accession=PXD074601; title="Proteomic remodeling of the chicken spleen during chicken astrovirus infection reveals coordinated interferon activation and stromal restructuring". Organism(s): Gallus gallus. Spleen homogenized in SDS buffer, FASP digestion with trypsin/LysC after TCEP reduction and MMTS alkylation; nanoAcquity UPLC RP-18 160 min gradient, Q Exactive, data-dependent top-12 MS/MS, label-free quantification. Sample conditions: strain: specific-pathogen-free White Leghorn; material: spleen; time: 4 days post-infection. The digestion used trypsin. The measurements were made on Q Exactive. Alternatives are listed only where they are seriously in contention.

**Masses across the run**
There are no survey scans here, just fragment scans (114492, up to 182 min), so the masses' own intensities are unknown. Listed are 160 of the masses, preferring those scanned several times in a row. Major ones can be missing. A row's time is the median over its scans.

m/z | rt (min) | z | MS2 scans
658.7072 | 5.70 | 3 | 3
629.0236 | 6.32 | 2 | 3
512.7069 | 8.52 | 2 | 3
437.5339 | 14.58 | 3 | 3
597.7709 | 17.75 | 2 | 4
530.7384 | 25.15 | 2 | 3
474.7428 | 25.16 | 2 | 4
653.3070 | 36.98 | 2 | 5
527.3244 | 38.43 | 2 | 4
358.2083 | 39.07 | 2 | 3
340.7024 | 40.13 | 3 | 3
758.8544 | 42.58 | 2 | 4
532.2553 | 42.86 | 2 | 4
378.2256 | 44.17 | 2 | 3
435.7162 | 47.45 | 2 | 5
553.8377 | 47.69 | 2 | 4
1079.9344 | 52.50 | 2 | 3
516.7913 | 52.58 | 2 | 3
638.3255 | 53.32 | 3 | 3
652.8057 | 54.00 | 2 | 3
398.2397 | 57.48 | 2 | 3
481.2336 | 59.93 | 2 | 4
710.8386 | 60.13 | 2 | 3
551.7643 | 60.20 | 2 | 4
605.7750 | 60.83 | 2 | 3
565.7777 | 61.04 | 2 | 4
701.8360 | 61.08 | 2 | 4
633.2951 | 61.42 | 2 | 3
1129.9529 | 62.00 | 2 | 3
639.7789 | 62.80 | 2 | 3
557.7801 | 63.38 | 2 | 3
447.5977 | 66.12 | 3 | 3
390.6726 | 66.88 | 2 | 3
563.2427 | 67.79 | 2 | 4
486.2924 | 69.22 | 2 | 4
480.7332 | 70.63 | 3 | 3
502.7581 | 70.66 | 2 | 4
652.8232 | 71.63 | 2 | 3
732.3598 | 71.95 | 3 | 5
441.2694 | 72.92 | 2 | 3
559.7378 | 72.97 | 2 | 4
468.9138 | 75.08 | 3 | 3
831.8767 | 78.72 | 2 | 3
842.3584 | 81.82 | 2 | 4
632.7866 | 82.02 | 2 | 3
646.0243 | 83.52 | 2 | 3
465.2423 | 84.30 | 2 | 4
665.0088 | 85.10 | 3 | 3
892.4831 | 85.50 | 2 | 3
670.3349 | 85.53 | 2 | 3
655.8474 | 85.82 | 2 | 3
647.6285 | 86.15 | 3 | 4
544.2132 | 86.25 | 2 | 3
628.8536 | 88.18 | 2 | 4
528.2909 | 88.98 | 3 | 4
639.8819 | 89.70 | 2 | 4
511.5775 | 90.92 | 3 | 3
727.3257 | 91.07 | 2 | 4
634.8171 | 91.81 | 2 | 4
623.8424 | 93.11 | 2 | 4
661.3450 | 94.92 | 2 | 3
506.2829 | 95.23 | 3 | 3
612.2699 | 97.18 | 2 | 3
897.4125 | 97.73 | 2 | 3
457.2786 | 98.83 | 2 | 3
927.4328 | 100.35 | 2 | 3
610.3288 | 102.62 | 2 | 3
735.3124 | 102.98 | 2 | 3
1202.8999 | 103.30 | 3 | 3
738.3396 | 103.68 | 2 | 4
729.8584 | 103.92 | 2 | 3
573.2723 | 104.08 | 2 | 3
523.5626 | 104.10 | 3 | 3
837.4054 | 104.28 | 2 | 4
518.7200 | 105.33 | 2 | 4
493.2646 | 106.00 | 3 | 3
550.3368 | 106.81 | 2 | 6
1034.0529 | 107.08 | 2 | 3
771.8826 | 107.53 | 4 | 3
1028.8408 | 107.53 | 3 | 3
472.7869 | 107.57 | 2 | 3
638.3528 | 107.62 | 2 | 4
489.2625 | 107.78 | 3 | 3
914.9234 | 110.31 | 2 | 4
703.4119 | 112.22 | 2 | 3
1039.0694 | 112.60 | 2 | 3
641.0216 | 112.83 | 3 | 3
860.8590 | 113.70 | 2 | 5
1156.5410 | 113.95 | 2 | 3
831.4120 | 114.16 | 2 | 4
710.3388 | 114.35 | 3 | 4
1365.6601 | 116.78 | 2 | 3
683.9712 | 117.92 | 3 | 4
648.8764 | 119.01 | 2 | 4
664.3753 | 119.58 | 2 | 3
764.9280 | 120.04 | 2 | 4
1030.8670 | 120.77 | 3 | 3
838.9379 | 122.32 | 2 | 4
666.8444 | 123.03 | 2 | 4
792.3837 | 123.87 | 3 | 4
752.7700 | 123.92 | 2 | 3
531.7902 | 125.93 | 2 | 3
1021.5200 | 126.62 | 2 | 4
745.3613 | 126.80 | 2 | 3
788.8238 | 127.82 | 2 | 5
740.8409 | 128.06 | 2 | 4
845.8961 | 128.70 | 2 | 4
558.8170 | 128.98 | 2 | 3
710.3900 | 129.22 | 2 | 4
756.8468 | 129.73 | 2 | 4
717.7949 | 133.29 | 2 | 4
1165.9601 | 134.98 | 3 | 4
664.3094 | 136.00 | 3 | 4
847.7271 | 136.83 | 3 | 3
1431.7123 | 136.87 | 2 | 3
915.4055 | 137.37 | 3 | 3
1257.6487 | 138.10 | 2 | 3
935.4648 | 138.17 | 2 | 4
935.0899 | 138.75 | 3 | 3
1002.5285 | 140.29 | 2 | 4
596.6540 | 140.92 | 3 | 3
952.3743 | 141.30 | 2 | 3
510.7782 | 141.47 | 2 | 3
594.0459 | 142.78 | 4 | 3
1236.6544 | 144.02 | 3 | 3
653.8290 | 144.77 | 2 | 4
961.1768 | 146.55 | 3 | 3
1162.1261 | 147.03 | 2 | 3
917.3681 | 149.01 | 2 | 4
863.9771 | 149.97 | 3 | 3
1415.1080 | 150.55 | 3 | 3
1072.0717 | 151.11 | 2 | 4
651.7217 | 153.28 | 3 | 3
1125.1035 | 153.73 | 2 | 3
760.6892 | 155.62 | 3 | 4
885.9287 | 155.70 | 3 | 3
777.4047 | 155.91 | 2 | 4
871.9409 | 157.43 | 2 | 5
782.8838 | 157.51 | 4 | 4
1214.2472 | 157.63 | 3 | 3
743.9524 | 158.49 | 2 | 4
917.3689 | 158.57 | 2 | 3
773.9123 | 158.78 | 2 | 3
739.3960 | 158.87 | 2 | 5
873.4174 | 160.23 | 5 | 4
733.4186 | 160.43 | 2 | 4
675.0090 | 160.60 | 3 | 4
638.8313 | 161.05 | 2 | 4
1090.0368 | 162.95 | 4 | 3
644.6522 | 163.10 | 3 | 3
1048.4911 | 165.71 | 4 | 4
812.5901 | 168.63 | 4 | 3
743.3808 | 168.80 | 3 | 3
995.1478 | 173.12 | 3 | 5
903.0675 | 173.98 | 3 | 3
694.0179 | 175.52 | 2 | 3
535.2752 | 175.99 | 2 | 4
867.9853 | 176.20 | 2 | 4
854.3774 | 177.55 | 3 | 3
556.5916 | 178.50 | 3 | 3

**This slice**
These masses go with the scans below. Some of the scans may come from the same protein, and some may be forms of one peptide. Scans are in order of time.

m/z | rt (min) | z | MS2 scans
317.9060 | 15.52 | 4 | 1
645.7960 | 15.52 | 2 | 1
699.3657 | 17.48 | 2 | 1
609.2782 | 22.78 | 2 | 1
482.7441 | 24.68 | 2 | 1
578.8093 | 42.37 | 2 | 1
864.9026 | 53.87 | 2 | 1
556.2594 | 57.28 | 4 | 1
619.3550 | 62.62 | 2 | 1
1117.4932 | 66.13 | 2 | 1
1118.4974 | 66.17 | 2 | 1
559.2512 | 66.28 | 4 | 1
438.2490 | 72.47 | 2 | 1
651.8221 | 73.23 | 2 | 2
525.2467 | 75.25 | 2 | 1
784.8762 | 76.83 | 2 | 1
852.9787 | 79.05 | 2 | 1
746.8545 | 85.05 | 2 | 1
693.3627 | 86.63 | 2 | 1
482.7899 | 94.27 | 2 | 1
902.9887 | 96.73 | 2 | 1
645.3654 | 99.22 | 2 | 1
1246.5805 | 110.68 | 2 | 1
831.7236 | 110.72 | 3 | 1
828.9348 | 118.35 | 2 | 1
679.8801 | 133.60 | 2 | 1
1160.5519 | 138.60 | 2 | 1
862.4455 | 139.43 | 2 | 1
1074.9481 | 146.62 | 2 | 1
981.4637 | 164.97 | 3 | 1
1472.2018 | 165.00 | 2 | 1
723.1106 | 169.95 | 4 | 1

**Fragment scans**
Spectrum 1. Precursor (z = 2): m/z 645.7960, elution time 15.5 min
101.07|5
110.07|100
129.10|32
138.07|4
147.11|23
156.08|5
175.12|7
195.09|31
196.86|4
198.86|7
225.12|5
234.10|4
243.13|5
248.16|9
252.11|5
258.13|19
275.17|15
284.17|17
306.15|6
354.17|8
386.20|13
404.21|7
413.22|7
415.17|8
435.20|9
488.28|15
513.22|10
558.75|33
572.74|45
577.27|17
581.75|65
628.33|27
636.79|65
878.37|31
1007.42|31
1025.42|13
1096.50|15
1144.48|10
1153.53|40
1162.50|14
First choice: HGGYKPTDEHK, carrying a sodium ion in place of a proton (+21.982 Da) at an undetermined site
Estimated confidence: high
Also possible: -
Source protein: Creatine kinase B-type (CKB, P05122)
Annotated peaks: 110.07 -> immonium H, 129.10 -> y(1)-H2O, 195.09 -> b(2), 234.10 -> b(3)-H2O, 252.11 -> b(3), 284.17 -> y(2), 413.22 -> y(3), 415.17 -> b(4), 572.74 -> b(10)++, 577.27 -> y(10)++, 636.79 -> prec-H2O++, 878.37 -> b(8), 1007.42 -> b(9), 1096.50 -> y(9), 1144.48 -> b(10), 1153.53 -> y(10)

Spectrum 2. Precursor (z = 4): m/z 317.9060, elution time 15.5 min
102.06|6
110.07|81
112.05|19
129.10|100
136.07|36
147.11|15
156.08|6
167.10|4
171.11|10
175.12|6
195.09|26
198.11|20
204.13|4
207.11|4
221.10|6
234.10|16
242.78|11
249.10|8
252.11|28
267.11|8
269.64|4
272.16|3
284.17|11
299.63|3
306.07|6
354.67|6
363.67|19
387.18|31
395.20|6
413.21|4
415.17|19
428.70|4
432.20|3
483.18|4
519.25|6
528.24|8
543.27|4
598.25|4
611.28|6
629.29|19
Relative to scan 1, this peptide measures about 21.98 Da lighter. Shared peaks include that scan's b(2), b(3), b(4), y(2) and y(3).
First choice: HGGYKPTDEHK
Estimated confidence: very high
Also possible: -
Source protein: Creatine kinase B-type (CKB, P05122)
Annotated peaks: 110.07 -> immonium H, 129.10 -> y(1)-H2O, 147.11 -> y(1), 195.09 -> b(2), 198.11 -> y(3)-H2O++, 207.11 -> y(3)++, 234.10 -> b(3)-H2O, 242.78 -> y(6)+++, 252.11 -> b(3), 284.17 -> y(2), 354.67 -> y(6)-H2O++, 387.18 -> a(4), 395.20 -> y(3)-H2O, 413.21 -> y(3), 415.17 -> b(4), 428.70 -> b(8)++, 483.18 -> int(TDEH), 528.24 -> y(4), 543.27 -> b(5), 611.28 -> y(5)-H2O, 629.29 -> y(5)

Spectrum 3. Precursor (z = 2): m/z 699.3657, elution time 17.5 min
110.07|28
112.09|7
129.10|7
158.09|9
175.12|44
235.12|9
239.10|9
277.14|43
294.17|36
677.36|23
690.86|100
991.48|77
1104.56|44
First choice: HRIPATNTSSSAR
Estimated confidence: high
Also possible: -
Source protein: Synemin (Q90662)
Annotated peaks: 110.07 -> immonium H, 112.09 -> immonium R-NH3, 158.09 -> y(1)-NH3, 175.12 -> y(1), 277.14 -> b(2)-NH3, 294.17 -> b(2), 690.86 -> prec-NH3++, 991.48 -> y(10), 1104.56 -> y(11)

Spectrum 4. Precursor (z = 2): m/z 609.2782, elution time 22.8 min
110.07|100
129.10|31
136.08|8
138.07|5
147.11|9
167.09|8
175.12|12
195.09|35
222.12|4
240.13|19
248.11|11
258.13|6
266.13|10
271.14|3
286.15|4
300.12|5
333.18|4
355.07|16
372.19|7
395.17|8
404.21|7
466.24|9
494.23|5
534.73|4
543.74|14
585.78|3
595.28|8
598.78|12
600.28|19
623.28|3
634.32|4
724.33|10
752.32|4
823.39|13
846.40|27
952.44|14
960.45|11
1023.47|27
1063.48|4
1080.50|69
First choice: HGAEVEEYQR
Estimated confidence: very high
Also possible: -
Source protein: Synemin (Q90662)
Annotated peaks: 110.07 -> immonium H, 136.08 -> immonium Y, 175.12 -> y(1), 195.09 -> b(2), 248.11 -> b(3)-H2O, 266.13 -> b(3), 286.15 -> y(2)-NH3, 395.17 -> b(4), 466.24 -> y(3), 494.23 -> b(5), 595.28 -> y(4), 600.28 -> prec-H2O++, 623.28 -> b(6), 724.33 -> y(5), 752.32 -> b(7), 823.39 -> y(6), 952.44 -> y(7), 1023.47 -> y(8), 1063.48 -> y(9)-NH3, 1080.50 -> y(9)
Probably co-isolated: EKNPDMVAGEK (2+), giving 333.18 -> y(3), 372.19 -> b(3), 404.21 -> y(4), 634.32 -> y(6), 846.40 -> y(8), 960.45 -> y(9)

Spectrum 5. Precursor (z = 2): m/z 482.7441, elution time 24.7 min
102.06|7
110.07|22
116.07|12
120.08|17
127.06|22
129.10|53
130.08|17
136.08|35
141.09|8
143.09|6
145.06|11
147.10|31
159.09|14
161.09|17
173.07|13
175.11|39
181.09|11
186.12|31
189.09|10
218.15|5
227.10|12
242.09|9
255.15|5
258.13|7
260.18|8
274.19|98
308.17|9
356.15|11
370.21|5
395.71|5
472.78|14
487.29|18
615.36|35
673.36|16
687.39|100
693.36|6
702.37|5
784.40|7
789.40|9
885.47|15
First choice: YQEQIQR
Estimated confidence: low
Also possible: -
Source protein: Synemin (Q90662), if the peptide is right
Annotated peaks: 102.06 -> immonium E, 136.08 -> immonium Y, 673.36 -> y(5), 784.40 -> y(6)-NH3

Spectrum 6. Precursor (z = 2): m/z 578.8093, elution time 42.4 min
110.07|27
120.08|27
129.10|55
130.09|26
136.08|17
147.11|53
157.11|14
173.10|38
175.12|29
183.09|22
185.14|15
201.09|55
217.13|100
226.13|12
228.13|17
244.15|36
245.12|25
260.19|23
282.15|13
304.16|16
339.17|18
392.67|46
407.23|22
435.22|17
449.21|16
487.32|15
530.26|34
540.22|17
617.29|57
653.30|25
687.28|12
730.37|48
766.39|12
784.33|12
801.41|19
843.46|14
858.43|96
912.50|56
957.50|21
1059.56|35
First choice: PFSNSHNLLK
Estimated confidence: very high
Also possible: -
Source protein: Creatine kinase B-type (CKB, P05122)
Annotated peaks: 110.07 -> immonium H, 120.08 -> immonium F, 130.09 -> y(1)-NH3, 147.11 -> y(1), 217.13 -> a(2), 260.19 -> y(2), 304.16 -> a(3), 392.67 -> b(7)++, 449.21 -> b(8)++, 487.32 -> y(4), 784.33 -> b(7), 912.50 -> y(8), 1059.56 -> y(9)

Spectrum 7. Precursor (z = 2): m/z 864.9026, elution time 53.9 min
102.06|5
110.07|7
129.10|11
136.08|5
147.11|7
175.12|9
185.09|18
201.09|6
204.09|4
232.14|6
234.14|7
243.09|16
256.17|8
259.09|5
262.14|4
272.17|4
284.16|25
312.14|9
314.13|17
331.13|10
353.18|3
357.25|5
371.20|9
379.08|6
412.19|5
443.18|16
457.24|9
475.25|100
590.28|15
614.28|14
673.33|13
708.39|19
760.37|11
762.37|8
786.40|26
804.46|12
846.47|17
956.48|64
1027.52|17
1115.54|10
First choice: (ac)-AAVSNESQNPVDPGSSK
Estimated confidence: very high
Also possible: -
Source protein: Ubiquitin-like modifier-activating enzyme ATG7 (ATG7, Q5ZKY2)
Annotated peaks: 102.06 -> immonium E, 129.10 -> y(1)-H2O, 147.11 -> y(1), 234.14 -> y(2), 256.17 -> a(3), 284.16 -> b(3), 331.13 -> int(SNE), 353.18 -> b(4)-H2O, 371.20 -> b(4), 457.24 -> y(5)-H2O, 475.25 -> y(5), 590.28 -> y(6), 614.28 -> b(6), 786.40 -> y(8), 1115.54 -> y(11)

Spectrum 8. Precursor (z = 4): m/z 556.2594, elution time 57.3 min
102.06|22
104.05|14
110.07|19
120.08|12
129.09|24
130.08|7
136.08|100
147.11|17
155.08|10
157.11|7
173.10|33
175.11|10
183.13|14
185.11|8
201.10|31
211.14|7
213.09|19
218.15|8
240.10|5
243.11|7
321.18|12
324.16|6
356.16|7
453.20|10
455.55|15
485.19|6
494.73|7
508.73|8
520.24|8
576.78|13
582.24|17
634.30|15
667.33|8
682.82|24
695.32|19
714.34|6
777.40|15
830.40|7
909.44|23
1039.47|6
First choice: LPPEEEYPDLSTHNNHMAK
Estimated confidence: high
Also possible: -
Source protein: a variant or close relative of Creatine kinase B-type (CKB, P05122)
Annotated peaks: 102.06 -> immonium E, 104.05 -> immonium M, 110.07 -> immonium H, 136.08 -> immonium Y, 211.14 -> b(2), 218.15 -> y(2), 324.16 -> int(PPE), 453.20 -> int(PPEE), 455.55 -> y(12)+++, 520.24 -> y(9)++, 576.78 -> y(10)++, 582.24 -> int(PPEEE), 634.30 -> y(11)++, 667.33 -> a(6), 682.82 -> y(12)++, 695.32 -> b(6), 714.34 -> y(6), 1039.47 -> y(9)

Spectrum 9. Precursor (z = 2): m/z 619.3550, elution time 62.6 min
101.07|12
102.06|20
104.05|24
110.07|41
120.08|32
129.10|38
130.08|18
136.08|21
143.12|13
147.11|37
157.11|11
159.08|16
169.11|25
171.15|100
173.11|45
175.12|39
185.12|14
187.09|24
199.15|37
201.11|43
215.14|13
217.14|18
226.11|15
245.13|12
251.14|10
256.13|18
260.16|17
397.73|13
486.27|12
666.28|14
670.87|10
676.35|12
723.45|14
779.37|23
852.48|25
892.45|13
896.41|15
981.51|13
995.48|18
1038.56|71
First choice: VVGEEAAAHILK isolated at M+1
Estimated confidence: low
Also possible: -
Source protein: Synemin (Q90662), if the peptide is right
Annotated peaks: 102.06 -> immonium E, 110.07 -> immonium H, 147.11 -> y(1), 199.15 -> b(2), 723.45 -> y(7), 852.48 -> y(8), 1038.56 -> y(10)

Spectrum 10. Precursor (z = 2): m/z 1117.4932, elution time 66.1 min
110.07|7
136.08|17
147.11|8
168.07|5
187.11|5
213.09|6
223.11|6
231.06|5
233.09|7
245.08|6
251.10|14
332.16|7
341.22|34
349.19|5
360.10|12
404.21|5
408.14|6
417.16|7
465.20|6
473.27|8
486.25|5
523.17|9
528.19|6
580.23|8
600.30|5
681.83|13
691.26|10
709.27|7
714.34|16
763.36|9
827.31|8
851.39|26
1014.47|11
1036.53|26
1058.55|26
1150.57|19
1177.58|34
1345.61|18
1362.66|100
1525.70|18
First choice: YSVDDEYPDLSVHNNHMAK
Estimated confidence: very high
Also possible: -
Source protein: Creatine kinase B-type (CKB, P05122)
Annotated peaks: 110.07 -> immonium H, 136.08 -> immonium Y, 147.11 -> y(1), 187.11 -> int(SV), 213.09 -> int(PD), 223.11 -> a(2), 231.06 -> int(DD), 233.09 -> b(2)-H2O, 245.08 -> int(DE), 251.10 -> b(2), 332.16 -> b(3)-H2O, 349.19 -> y(3), 360.10 -> int(DDE), 408.14 -> int(DEY), 417.16 -> int(SVDD), 465.20 -> b(4), 486.25 -> y(4), 523.17 -> int(DDEY), 580.23 -> b(5), 600.30 -> y(5), 681.83 -> y(12)++, 691.26 -> b(6)-H2O, 709.27 -> b(6), 714.34 -> y(6), 763.36 -> y(13)++, 851.39 -> y(7), 1150.57 -> y(10), 1345.61 -> y(12)-NH3, 1362.66 -> y(12), 1525.70 -> y(13)

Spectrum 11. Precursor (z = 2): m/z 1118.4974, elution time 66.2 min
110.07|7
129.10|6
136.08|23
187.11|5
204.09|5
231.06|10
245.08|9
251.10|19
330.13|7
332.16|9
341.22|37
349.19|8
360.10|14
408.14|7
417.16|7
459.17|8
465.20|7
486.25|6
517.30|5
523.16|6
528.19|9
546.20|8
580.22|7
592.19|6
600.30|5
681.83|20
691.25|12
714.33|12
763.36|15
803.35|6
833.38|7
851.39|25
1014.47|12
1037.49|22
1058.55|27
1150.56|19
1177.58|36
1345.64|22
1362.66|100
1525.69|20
First choice: YSVDDEYPDLSVHNNHMAK isolated at M+2
Estimated confidence: very high
Also possible: -
Source protein: Creatine kinase B-type (CKB, P05122)
Annotated peaks: 110.07 -> immonium H, 129.10 -> y(1)-H2O, 187.11 -> int(SV), 231.06 -> int(DD), 245.08 -> int(DE), 251.10 -> b(2), 330.13 -> int(VDD), 332.16 -> b(3)-H2O, 349.19 -> y(3), 360.10 -> int(DDE), 408.14 -> int(DEY), 417.16 -> int(SVDD), 459.17 -> int(VDDE), 465.20 -> b(4), 486.25 -> y(4), 523.16 -> int(DDEY), 580.22 -> b(5), 600.30 -> y(5), 681.83 -> y(12)++, 691.25 -> b(6)-H2O, 714.33 -> y(6), 763.36 -> y(13)++, 851.39 -> y(7), 1037.49 -> y(9), 1150.56 -> y(10), 1345.64 -> y(12)-NH3, 1362.66 -> y(12), 1525.69 -> y(13)

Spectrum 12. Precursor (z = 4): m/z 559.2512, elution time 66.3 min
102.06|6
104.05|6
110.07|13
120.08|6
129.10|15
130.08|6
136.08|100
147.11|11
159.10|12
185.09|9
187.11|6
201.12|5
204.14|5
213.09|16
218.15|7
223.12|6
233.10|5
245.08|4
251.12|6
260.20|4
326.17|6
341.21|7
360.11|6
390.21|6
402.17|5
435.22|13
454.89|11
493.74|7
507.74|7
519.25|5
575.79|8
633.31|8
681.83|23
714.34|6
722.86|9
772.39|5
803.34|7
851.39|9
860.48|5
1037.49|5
The same neutral mass as scan 10, in a different charge state and at about the same time. The peaks in common include that scan's y(1), y(6), y(7) and y(12)++.
First choice: YSVDDEYPDLSVHNNHMAK
Estimated confidence: high
Also possible: -
Source protein: Creatine kinase B-type (CKB, P05122)
Annotated peaks: 102.06 -> immonium E, 104.05 -> immonium M, 110.07 -> immonium H, 136.08 -> immonium Y, 147.11 -> y(1), 187.11 -> int(SV), 201.12 -> y(2)-NH3, 218.15 -> y(2), 245.08 -> int(DE), 326.17 -> int(PDL), 360.11 -> int(DDE), 454.89 -> y(12)+++, 519.25 -> y(9)++, 575.79 -> y(10)++, 633.31 -> y(11)++, 681.83 -> y(12)++, 714.34 -> y(6), 851.39 -> y(7), 1037.49 -> y(9)

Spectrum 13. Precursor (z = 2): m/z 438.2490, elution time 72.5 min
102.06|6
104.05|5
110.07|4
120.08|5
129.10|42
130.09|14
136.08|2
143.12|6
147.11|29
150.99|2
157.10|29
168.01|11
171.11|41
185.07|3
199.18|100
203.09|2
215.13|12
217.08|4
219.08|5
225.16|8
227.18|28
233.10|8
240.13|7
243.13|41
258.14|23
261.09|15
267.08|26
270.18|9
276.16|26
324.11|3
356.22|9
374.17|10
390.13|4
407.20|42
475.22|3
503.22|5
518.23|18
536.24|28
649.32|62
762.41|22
First choice: LLIEMEK
Estimated confidence: very high
Also possible: -
Source protein: Creatine kinase B-type (CKB, P05122)
Annotated peaks: 102.06 -> immonium E, 104.05 -> immonium M, 129.10 -> y(1)-H2O, 130.09 -> y(1)-NH3, 147.11 -> y(1), 199.18 -> a(2), 227.18 -> b(2), 233.10 -> int(EM-CO), 258.14 -> y(2)-H2O, 261.09 -> int(EM), 276.16 -> y(2), 356.22 -> int(LIE), 374.17 -> int(IEM), 390.13 -> int(EME), 407.20 -> y(3), 503.22 -> int(IEME), 518.23 -> y(4)-H2O, 536.24 -> y(4), 649.32 -> y(5), 762.41 -> y(6)

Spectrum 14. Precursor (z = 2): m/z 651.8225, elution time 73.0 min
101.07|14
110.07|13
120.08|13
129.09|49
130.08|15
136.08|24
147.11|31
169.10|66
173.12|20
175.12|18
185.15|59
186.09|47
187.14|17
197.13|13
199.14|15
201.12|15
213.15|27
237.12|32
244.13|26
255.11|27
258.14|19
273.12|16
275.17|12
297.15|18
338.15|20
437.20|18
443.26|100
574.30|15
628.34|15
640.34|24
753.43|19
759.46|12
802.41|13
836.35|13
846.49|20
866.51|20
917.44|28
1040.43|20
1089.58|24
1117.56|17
First choice: GQSIDDLMPAQK
Estimated confidence: very high
Also possible: -
Source protein: Creatine kinase B-type (CKB, P05122)
Annotated peaks: 147.11 -> y(1), 255.11 -> b(3)-H2O, 258.14 -> y(2)-NH3, 273.12 -> b(3), 297.15 -> int(PAQ), 443.26 -> y(4), 574.30 -> y(5), 802.41 -> y(7), 917.44 -> y(8), 1117.56 -> y(10)

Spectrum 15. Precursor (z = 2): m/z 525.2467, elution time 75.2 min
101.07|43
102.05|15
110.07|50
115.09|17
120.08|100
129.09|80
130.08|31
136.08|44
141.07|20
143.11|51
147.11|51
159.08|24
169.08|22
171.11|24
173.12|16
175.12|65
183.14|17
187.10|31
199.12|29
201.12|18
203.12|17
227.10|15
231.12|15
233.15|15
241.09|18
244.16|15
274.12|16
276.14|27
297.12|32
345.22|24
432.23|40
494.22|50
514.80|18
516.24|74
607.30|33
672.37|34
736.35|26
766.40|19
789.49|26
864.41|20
First choice: QGQELC(mmts)GLR
Estimated confidence: very high
Also possible: -
Source protein: Synemin (Q90662)
Annotated peaks: 102.05 -> immonium E, 175.12 -> y(1), 297.12 -> b(3)-NH3, 345.22 -> y(3), 494.22 -> y(4), 516.24 -> prec-H2O++, 607.30 -> y(5), 736.35 -> y(6), 864.41 -> y(7)

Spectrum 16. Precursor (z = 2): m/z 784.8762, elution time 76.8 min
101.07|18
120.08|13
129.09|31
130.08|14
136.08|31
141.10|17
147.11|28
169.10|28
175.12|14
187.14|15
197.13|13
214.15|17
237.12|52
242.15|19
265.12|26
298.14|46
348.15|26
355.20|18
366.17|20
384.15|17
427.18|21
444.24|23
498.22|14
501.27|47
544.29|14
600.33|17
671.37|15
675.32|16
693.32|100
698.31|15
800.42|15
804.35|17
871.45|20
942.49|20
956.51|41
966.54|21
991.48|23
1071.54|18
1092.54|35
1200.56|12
First choice: (ac)-SAPAEEAAEAVGPAEK
Estimated confidence: very high
Also possible: -
Source protein: Tripartite motif containing 28 (TRIM28, A0A8V0XCY7)
Annotated peaks: 147.11 -> y(1), 298.14 -> b(3), 427.18 -> int(PAEE), 444.24 -> y(4), 498.22 -> b(5), 501.27 -> y(5), 600.33 -> y(6), 671.37 -> y(7), 698.31 -> b(7), 800.42 -> y(8), 871.45 -> y(9), 942.49 -> y(10), 1071.54 -> y(11), 1200.56 -> y(12)

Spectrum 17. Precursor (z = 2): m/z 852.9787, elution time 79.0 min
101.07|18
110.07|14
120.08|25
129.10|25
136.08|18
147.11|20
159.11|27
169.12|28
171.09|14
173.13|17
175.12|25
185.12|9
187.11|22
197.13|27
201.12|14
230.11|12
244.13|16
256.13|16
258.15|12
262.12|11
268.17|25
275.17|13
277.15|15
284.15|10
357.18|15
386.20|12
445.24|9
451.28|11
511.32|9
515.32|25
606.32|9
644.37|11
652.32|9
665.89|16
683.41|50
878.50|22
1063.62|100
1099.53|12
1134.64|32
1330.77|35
First choice: SVSTPVAPSPVPAPSLAK
Estimated confidence: high
Also possible: -
Source protein: Microspherule protein 1 (MCRS1, A0A1L1RIR0)
Annotated peaks: 147.11 -> y(1), 187.11 -> b(2), 197.13 -> int(PV), 201.12 -> y(2)-NH3, 256.13 -> b(3)-H2O, 268.17 -> int(PVA), 357.18 -> b(4)-H2O, 515.32 -> y(5), 665.89 -> y(14)++, 683.41 -> y(7), 1063.62 -> y(11), 1134.64 -> y(12), 1330.77 -> y(14)

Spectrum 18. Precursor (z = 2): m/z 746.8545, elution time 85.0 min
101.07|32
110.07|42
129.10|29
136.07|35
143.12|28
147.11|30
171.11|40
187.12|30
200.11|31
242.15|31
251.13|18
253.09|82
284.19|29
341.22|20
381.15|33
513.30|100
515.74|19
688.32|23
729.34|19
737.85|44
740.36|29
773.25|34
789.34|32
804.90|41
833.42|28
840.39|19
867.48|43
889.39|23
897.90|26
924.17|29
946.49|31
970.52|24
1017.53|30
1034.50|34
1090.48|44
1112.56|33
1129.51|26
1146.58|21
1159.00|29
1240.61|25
First choice: DHQYQFLEDAVK
Estimated confidence: high
Also possible: -
Source protein: Tripartite motif containing 28 (TRIM28, A0A8V0XCY7)
Annotated peaks: 101.07 -> immonium Q, 110.07 -> immonium H, 129.10 -> y(1)-H2O, 147.11 -> y(1), 253.09 -> b(2), 381.15 -> b(3), 737.85 -> prec-H2O++, 1112.56 -> y(9), 1240.61 -> y(10)

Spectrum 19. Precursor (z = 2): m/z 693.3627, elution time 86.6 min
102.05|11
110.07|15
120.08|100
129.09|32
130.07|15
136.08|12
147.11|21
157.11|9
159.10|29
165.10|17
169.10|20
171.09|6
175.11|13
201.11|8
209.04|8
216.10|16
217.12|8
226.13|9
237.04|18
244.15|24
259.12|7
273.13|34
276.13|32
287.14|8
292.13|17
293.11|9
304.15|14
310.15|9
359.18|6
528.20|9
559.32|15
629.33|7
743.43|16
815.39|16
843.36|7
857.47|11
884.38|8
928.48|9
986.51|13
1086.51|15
First choice: SGAALENPMLLNR
Estimated confidence: high
Also possible: -
Source protein: Ubiquitin-like modifier-activating enzyme ATG7 (ATG7, Q5ZKY2)
Annotated peaks: 102.05 -> immonium E, 157.11 -> y(1)-H2O, 216.10 -> b(3), 287.14 -> b(4), 743.43 -> y(6), 857.47 -> y(7), 986.51 -> y(8)
Probably co-isolated: IMNVIGEPIDER (2+), giving 359.18 -> b(3), 629.33 -> y(5), 815.39 -> y(7), 928.48 -> y(8)

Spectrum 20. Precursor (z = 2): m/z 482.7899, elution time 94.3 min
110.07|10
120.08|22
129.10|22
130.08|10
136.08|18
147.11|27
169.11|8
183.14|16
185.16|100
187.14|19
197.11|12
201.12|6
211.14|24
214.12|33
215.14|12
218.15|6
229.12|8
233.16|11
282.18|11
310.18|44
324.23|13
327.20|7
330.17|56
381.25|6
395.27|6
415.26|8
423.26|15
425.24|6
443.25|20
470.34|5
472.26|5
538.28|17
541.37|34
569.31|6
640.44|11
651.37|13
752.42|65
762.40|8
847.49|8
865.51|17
First choice: VLTLDLYK
Estimated confidence: very high
Also possible: -
Source protein: Creatine kinase B-type (CKB, P05122)
Annotated peaks: 129.10 -> y(1)-H2O, 130.08 -> y(1)-NH3, 136.08 -> immonium Y, 147.11 -> y(1), 185.16 -> a(2), 229.12 -> int(LD), 310.18 -> y(2), 330.17 -> int(TLD), 423.26 -> y(3), 443.25 -> int(LTLD), 538.28 -> y(4), 651.37 -> y(5), 752.42 -> y(6), 847.49 -> y(7)-H2O, 865.51 -> y(7)

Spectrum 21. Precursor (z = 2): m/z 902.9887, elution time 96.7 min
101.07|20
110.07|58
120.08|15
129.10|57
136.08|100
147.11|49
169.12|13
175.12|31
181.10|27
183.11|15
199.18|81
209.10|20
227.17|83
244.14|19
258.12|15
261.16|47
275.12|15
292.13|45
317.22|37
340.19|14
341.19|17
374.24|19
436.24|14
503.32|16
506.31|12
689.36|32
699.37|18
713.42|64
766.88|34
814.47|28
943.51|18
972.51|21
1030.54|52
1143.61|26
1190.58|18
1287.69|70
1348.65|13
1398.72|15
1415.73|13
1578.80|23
First choice: IIYQGSLSETPELINK
Estimated confidence: very high
Also possible: -
Source protein: Synemin (Q90662)
Annotated peaks: 101.07 -> immonium Q, 129.10 -> y(1)-H2O, 136.08 -> immonium Y, 147.11 -> y(1), 199.18 -> a(2), 261.16 -> y(2), 292.13 -> int(YQ), 374.24 -> y(3), 699.37 -> y(13)-H2O++, 713.42 -> y(6), 814.47 -> y(7), 943.51 -> y(8), 1030.54 -> y(9), 1143.61 -> y(10), 1287.69 -> y(12), 1398.72 -> y(13)-NH3, 1415.73 -> y(13), 1578.80 -> y(14)

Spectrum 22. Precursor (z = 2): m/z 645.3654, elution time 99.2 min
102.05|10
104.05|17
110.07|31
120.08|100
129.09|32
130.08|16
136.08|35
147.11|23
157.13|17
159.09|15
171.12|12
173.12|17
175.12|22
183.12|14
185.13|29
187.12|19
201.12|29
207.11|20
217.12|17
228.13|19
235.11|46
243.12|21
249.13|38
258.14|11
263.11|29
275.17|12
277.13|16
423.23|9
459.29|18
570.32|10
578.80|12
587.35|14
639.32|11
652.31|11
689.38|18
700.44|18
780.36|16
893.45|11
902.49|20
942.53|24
First choice: FSLNQIQALQK
Estimated confidence: very high
Also possible: -
Source protein: Ubiquitin-like modifier-activating enzyme ATG7 (ATG7, Q5ZKY2)
Annotated peaks: 120.08 -> immonium F, 147.11 -> y(1), 207.11 -> a(2), 235.11 -> b(2), 275.17 -> y(2), 459.29 -> y(4), 570.32 -> y(5)-NH3, 587.35 -> y(5), 700.44 -> y(6), 942.53 -> y(8)

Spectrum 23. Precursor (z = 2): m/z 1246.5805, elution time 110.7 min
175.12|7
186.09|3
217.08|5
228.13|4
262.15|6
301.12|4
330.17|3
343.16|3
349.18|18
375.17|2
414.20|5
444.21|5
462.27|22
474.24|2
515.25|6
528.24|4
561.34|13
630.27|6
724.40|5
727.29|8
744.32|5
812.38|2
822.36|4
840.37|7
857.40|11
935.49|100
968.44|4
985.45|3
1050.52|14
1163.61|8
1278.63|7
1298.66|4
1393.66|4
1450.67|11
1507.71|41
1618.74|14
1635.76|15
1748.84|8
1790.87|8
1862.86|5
First choice: TDLNADNLQGGDDLDPNYVLSSR
Estimated confidence: very high
Also possible: -
Source protein: Creatine kinase B-type (CKB, P05122)
Annotated peaks: 175.12 -> y(1), 186.09 -> int(NA), 217.08 -> b(2), 228.13 -> int(LN), 262.15 -> y(2), 301.12 -> int(NAD), 330.17 -> b(3), 343.16 -> int(DLN), 349.18 -> y(3), 375.17 -> int(PNY), 414.20 -> int(DLNA), 444.21 -> b(4), 462.27 -> y(4), 474.24 -> int(PNYV), 515.25 -> b(5), 561.34 -> y(5), 630.27 -> b(6), 724.40 -> y(6), 727.29 -> b(7)-NH3, 744.32 -> b(7), 840.37 -> b(8)-NH3, 857.40 -> b(8), 935.49 -> y(8), 968.44 -> b(9)-NH3, 985.45 -> b(9), 1050.52 -> y(9), 1163.61 -> y(10), 1278.63 -> y(11), 1393.66 -> y(12), 1450.67 -> y(13), 1507.71 -> y(14), 1618.74 -> y(15)-NH3, 1635.76 -> y(15), 1748.84 -> y(16)

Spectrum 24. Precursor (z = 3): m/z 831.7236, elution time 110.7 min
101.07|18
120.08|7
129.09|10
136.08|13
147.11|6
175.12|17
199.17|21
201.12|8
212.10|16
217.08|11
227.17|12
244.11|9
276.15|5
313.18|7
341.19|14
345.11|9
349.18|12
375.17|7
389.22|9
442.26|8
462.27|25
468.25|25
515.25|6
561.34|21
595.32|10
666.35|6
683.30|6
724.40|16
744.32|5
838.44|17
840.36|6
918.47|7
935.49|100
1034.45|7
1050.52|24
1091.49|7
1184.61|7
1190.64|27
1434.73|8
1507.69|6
First choice: TDLNADNLQGGDDLDPNYVLSSR isolated at M+1
Estimated confidence: very high
Also possible: -
Source protein: Creatine kinase B-type (CKB, P05122)
Annotated peaks: 101.07 -> immonium Q, 136.08 -> immonium Y, 175.12 -> y(1), 201.12 -> int(LS), 212.10 -> int(PN), 217.08 -> b(2), 349.18 -> y(3), 375.17 -> int(PNY), 462.27 -> y(4), 468.25 -> y(8)++, 515.25 -> b(5), 561.34 -> y(5), 724.40 -> y(6), 744.32 -> b(7), 838.44 -> y(7), 918.47 -> y(8)-NH3, 935.49 -> y(8), 1050.52 -> y(9), 1507.69 -> y(14)

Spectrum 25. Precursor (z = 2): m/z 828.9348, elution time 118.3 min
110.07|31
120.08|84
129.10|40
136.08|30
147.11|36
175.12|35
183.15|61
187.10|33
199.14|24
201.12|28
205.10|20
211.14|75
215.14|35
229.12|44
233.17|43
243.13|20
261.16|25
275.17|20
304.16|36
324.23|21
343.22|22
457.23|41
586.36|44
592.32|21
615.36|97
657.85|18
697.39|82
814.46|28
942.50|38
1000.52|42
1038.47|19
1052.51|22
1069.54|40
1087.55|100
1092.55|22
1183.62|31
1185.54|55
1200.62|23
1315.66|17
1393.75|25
First choice: LDLDLSGEAQPPVFR
Estimated confidence: very high
Also possible: -
Source protein: Tripartite motif containing 28 (TRIM28, A0A8V0XCY7)
Annotated peaks: 120.08 -> immonium F, 175.12 -> y(1), 201.12 -> a(2), 229.12 -> b(2), 457.23 -> b(4), 592.32 -> y(11)-NH3++, 615.36 -> y(5), 814.46 -> y(7), 1000.52 -> y(9), 1069.54 -> y(10)-H2O, 1087.55 -> y(10), 1183.62 -> y(11)-NH3, 1200.62 -> y(11), 1315.66 -> y(12)

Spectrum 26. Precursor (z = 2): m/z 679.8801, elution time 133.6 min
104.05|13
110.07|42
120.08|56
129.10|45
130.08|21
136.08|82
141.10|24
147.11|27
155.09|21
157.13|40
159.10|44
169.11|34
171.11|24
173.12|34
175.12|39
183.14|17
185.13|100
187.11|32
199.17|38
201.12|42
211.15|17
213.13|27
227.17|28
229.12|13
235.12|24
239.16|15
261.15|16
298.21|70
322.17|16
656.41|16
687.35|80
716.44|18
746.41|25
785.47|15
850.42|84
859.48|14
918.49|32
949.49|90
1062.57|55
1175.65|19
First choice: LSVEALGSLGGDLK
Estimated confidence: high
Also possible: -
Source protein: Creatine kinase B-type (CKB, P05122)
Annotated peaks: 147.11 -> y(1), 201.12 -> b(2), 746.41 -> y(8), 859.48 -> y(9)

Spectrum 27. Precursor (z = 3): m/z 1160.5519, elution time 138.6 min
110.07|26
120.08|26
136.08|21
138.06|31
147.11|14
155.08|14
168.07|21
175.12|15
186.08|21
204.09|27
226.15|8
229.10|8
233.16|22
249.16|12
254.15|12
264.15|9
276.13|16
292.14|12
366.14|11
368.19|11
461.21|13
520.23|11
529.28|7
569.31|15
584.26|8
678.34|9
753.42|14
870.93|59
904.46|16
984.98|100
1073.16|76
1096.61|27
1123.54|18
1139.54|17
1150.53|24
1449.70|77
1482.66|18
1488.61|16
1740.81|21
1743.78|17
First choice: IFPGVNSEGYNMSIPMPGHPVNFSEVTMAQAR isolated at M+2
Estimated confidence: low
Also possible: -
Source protein: Ubiquitin-like modifier-activating enzyme ATG7 (ATG7, Q5ZKY2), if the peptide is right
Annotated peaks: 110.07 -> immonium H, 120.08 -> immonium F, 136.08 -> immonium Y, 155.08 -> int(PG), 175.12 -> y(1), 233.16 -> a(2), 254.15 -> int(PGV), 520.23 -> int(PMPGH), 584.26 -> int(PGVNSE), 870.93 -> y(16)++, 984.98 -> y(18)++, 1073.16 -> y(30)+++, 1139.54 -> y(10), 1150.53 -> y(21)++, 1449.70 -> y(13), 1482.66 -> y(27)++, 1740.81 -> y(16)

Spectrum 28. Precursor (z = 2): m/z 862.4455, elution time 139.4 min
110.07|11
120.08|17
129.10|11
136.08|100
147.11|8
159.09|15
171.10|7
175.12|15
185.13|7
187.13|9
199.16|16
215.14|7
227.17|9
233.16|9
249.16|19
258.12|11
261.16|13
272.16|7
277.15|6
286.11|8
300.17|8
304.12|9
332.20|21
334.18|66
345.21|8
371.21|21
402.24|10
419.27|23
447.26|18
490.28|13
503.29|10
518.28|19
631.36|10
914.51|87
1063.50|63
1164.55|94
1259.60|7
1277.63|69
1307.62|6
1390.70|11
First choice: LGYILTC(mmts)PSNLGTGLR
Estimated confidence: high
Also possible: -
Source protein: Creatine kinase B-type (CKB, P05122) (or a close relative)
Annotated peaks: 136.08 -> immonium Y, 175.12 -> y(1), 227.17 -> int(IL), 277.15 -> int(YI), 334.18 -> b(3), 419.27 -> a(4), 447.26 -> b(4), 503.29 -> y(5), 914.51 -> y(9), 1063.50 -> y(10), 1164.55 -> y(11), 1277.63 -> y(12)

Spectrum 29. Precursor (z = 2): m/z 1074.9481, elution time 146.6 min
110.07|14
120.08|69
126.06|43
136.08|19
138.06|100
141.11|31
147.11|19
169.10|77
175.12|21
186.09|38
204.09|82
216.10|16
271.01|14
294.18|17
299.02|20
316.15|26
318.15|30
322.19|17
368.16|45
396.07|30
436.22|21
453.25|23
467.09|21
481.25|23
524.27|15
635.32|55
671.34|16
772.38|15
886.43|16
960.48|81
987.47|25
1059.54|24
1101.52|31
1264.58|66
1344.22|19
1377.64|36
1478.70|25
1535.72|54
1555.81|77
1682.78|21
First choice: C(mmts)C(mmts)PAFGTLYNTNTFETFK
Estimated confidence: very high
Also possible: -
Source protein: Ubiquitin-like modifier-activating enzyme ATG7 (ATG7, Q5ZKY2)
Annotated peaks: 120.08 -> immonium F, 136.08 -> immonium Y, 147.11 -> y(1), 271.01 -> a(2), 294.18 -> y(2), 467.09 -> b(4), 524.27 -> y(4), 671.34 -> y(5), 772.38 -> y(6), 886.43 -> y(7), 987.47 -> y(8), 1101.52 -> y(9), 1264.58 -> y(10), 1377.64 -> y(11), 1478.70 -> y(12), 1535.72 -> y(13), 1682.78 -> y(14)
Probably co-isolated: YGFLLPASQIVPTAQETWK (2+), giving 368.16 -> b(3), 481.25 -> b(4), 960.48 -> y(8), 1059.54 -> y(9), 1555.81 -> y(14)

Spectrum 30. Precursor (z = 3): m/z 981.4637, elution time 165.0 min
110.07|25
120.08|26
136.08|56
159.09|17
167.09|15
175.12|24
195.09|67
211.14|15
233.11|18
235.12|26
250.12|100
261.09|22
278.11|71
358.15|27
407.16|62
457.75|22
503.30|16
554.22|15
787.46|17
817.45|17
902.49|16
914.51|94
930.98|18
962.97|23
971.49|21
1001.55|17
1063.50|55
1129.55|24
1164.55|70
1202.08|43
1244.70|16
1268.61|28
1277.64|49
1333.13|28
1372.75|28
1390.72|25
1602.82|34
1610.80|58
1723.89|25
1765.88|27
Relative to scan 28, this peptide measures about 1218.49 Da heavier. Recurring here: scan 28's y(1), y(5), y(9), y(10), y(11) and y(12).
First choice: NYEFMWNPHLGYILTC(mmts)PSNLGTGLR
Estimated confidence: very high
Also possible: -
Source protein: Creatine kinase B-type (CKB, P05122)
Annotated peaks: 110.07 -> immonium H, 120.08 -> immonium F, 136.08 -> immonium Y, 159.09 -> immonium W, 175.12 -> y(1), 235.12 -> int(PH), 250.12 -> a(2), 261.09 -> b(2)-NH3, 278.11 -> b(2), 407.16 -> b(3), 457.75 -> y(9)++, 503.30 -> y(5), 554.22 -> b(4), 817.45 -> y(8), 914.51 -> y(9), 930.98 -> y(17)++, 1063.50 -> y(10), 1129.55 -> y(20)++, 1164.55 -> y(11), 1268.61 -> y(22)++, 1277.64 -> y(12), 1333.13 -> y(23)++, 1390.72 -> y(13), 1610.80 -> y(15), 1723.89 -> y(16)

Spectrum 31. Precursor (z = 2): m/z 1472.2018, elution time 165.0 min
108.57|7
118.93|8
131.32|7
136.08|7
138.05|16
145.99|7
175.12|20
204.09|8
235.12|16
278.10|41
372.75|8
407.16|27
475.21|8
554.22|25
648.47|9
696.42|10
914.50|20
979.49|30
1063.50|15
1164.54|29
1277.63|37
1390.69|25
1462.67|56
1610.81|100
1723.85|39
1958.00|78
First choice: NYEFMWNPHLGYILTC(mmts)PSNLGTGLR isolated at M+1
Estimated confidence: high
Also possible: -
Source protein: Creatine kinase B-type (CKB, P05122)
Annotated peaks: 136.08 -> immonium Y, 175.12 -> y(1), 235.12 -> int(PH), 407.16 -> b(3), 554.22 -> b(4), 914.50 -> y(9), 979.49 -> y(18)++, 1063.50 -> y(10), 1164.54 -> y(11), 1277.63 -> y(12), 1390.69 -> y(13), 1462.67 -> prec-H2O++, 1610.81 -> y(15), 1958.00 -> y(18)

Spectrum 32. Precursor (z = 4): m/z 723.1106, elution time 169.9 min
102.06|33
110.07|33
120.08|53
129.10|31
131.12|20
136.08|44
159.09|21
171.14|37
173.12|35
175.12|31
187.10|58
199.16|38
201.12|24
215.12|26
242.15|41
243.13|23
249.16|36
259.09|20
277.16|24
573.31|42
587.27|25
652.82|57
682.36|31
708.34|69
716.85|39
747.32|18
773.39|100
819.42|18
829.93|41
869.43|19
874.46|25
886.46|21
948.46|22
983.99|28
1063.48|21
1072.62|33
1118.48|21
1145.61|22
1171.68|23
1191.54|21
First choice: LQGEC(mmts)VALEELLLQLQDEHGHLAER
Estimated confidence: very high
Also possible: -
Source protein: Synemin (Q90662)
Annotated peaks: 102.06 -> immonium E, 110.07 -> immonium H, 175.12 -> y(1), 242.15 -> b(2), 243.13 -> int(LE), 259.09 -> int(EE), 587.27 -> y(10)-H2O++, 652.82 -> y(11)++, 682.36 -> y(6), 708.34 -> y(12)-NH3++, 716.85 -> y(12)++, 747.32 -> b(7), 773.39 -> y(13)++, 819.42 -> y(7), 829.93 -> y(14)++, 886.46 -> y(15)++, 948.46 -> y(8), 1063.48 -> y(9), 1118.48 -> b(10), 1191.54 -> y(10)

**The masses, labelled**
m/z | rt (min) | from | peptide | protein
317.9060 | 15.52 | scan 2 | HGGYKPTDEHK | CKB
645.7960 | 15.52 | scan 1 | HGGYKPTDEHK + a sodium ion in place of a proton (+21.982 Da) (site open) | CKB
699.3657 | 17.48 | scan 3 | HRIPATNTSSSAR | Synemin (Q90662)
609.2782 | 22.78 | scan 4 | HGAEVEEYQR | Synemin (Q90662)
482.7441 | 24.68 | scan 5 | YQEQIQR (only a guess) | Synemin (Q90662), if the peptide is right
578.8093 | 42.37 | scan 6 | PFSNSHNLLK | CKB
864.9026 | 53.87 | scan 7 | (ac)-AAVSNESQNPVDPGSSK | ATG7
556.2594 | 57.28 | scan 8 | LPPEEEYPDLSTHNNHMAK | a variant or close relative of CKB
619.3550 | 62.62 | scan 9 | VVGEEAAAHILK isolated at M+1 (only a guess) | Synemin (Q90662), if the peptide is right
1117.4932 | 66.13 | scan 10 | YSVDDEYPDLSVHNNHMAK | CKB
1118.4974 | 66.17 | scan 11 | YSVDDEYPDLSVHNNHMAK isolated at M+2 | CKB
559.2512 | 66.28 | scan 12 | YSVDDEYPDLSVHNNHMAK | CKB
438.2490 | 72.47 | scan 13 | LLIEMEK | CKB
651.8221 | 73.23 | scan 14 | GQSIDDLMPAQK | CKB
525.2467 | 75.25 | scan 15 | QGQELC(mmts)GLR | Synemin (Q90662)
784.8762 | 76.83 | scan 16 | (ac)-SAPAEEAAEAVGPAEK | TRIM28
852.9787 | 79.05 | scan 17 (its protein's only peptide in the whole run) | SVSTPVAPSPVPAPSLAK | MCRS1 (rests on one peptide)
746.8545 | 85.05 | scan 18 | DHQYQFLEDAVK | TRIM28
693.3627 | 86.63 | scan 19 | SGAALENPMLLNR | ATG7
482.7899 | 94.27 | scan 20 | VLTLDLYK | CKB
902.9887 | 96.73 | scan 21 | IIYQGSLSETPELINK | Synemin (Q90662)
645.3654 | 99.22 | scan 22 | FSLNQIQALQK | ATG7
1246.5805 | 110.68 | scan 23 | TDLNADNLQGGDDLDPNYVLSSR | CKB
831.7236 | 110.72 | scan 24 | TDLNADNLQGGDDLDPNYVLSSR isolated at M+1 | CKB
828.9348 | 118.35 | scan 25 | LDLDLSGEAQPPVFR | TRIM28
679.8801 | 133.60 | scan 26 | LSVEALGSLGGDLK | CKB
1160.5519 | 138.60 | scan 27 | IFPGVNSEGYNMSIPMPGHPVNFSEVTMAQAR isolated at M+2 (uncertain) | ATG7, if the peptide is right
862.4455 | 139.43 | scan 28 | LGYILTC(mmts)PSNLGTGLR | CKB (or a close relative)
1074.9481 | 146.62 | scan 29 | C(mmts)C(mmts)PAFGTLYNTNTFETFK | ATG7
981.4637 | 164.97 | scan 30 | NYEFMWNPHLGYILTC(mmts)PSNLGTGLR | CKB
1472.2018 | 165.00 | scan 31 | NYEFMWNPHLGYILTC(mmts)PSNLGTGLR isolated at M+1 | CKB
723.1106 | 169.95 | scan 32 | LQGEC(mmts)VALEELLLQLQDEHGHLAER | Synemin (Q90662)

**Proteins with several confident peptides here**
- Scans 1, 2, 6, 8, 10, 11, 12, 13, 14, 20, 23, 24, 26, 28, 30 and 31: 11 peptides of Creatine kinase B-type (CKB, P05122) or of its close relatives.
- Scans 3, 4, 15, 21 and 32: 5 peptides of Synemin (Q90662). These scans cover residues 120-144, 232-240, 254-263, 363-375 and 1405-1420 of its 1604 residues. Scans 5 and 9 may belong here too.
- Scans 7, 19, 22 and 29: 4 peptides of Ubiquitin-like modifier-activating enzyme ATG7 (ATG7, Q5ZKY2). These scans cover residues 2-18, 86-103, 124-136 and 178-188 of its 709 residues. Scan 27 may belong here too.
- Scans 16, 18 and 25: 3 peptides of Tripartite motif containing 28 (TRIM28, A0A8V0XCY7). These scans cover residues 2-17, 196-207 and 532-546 of its 828 residues.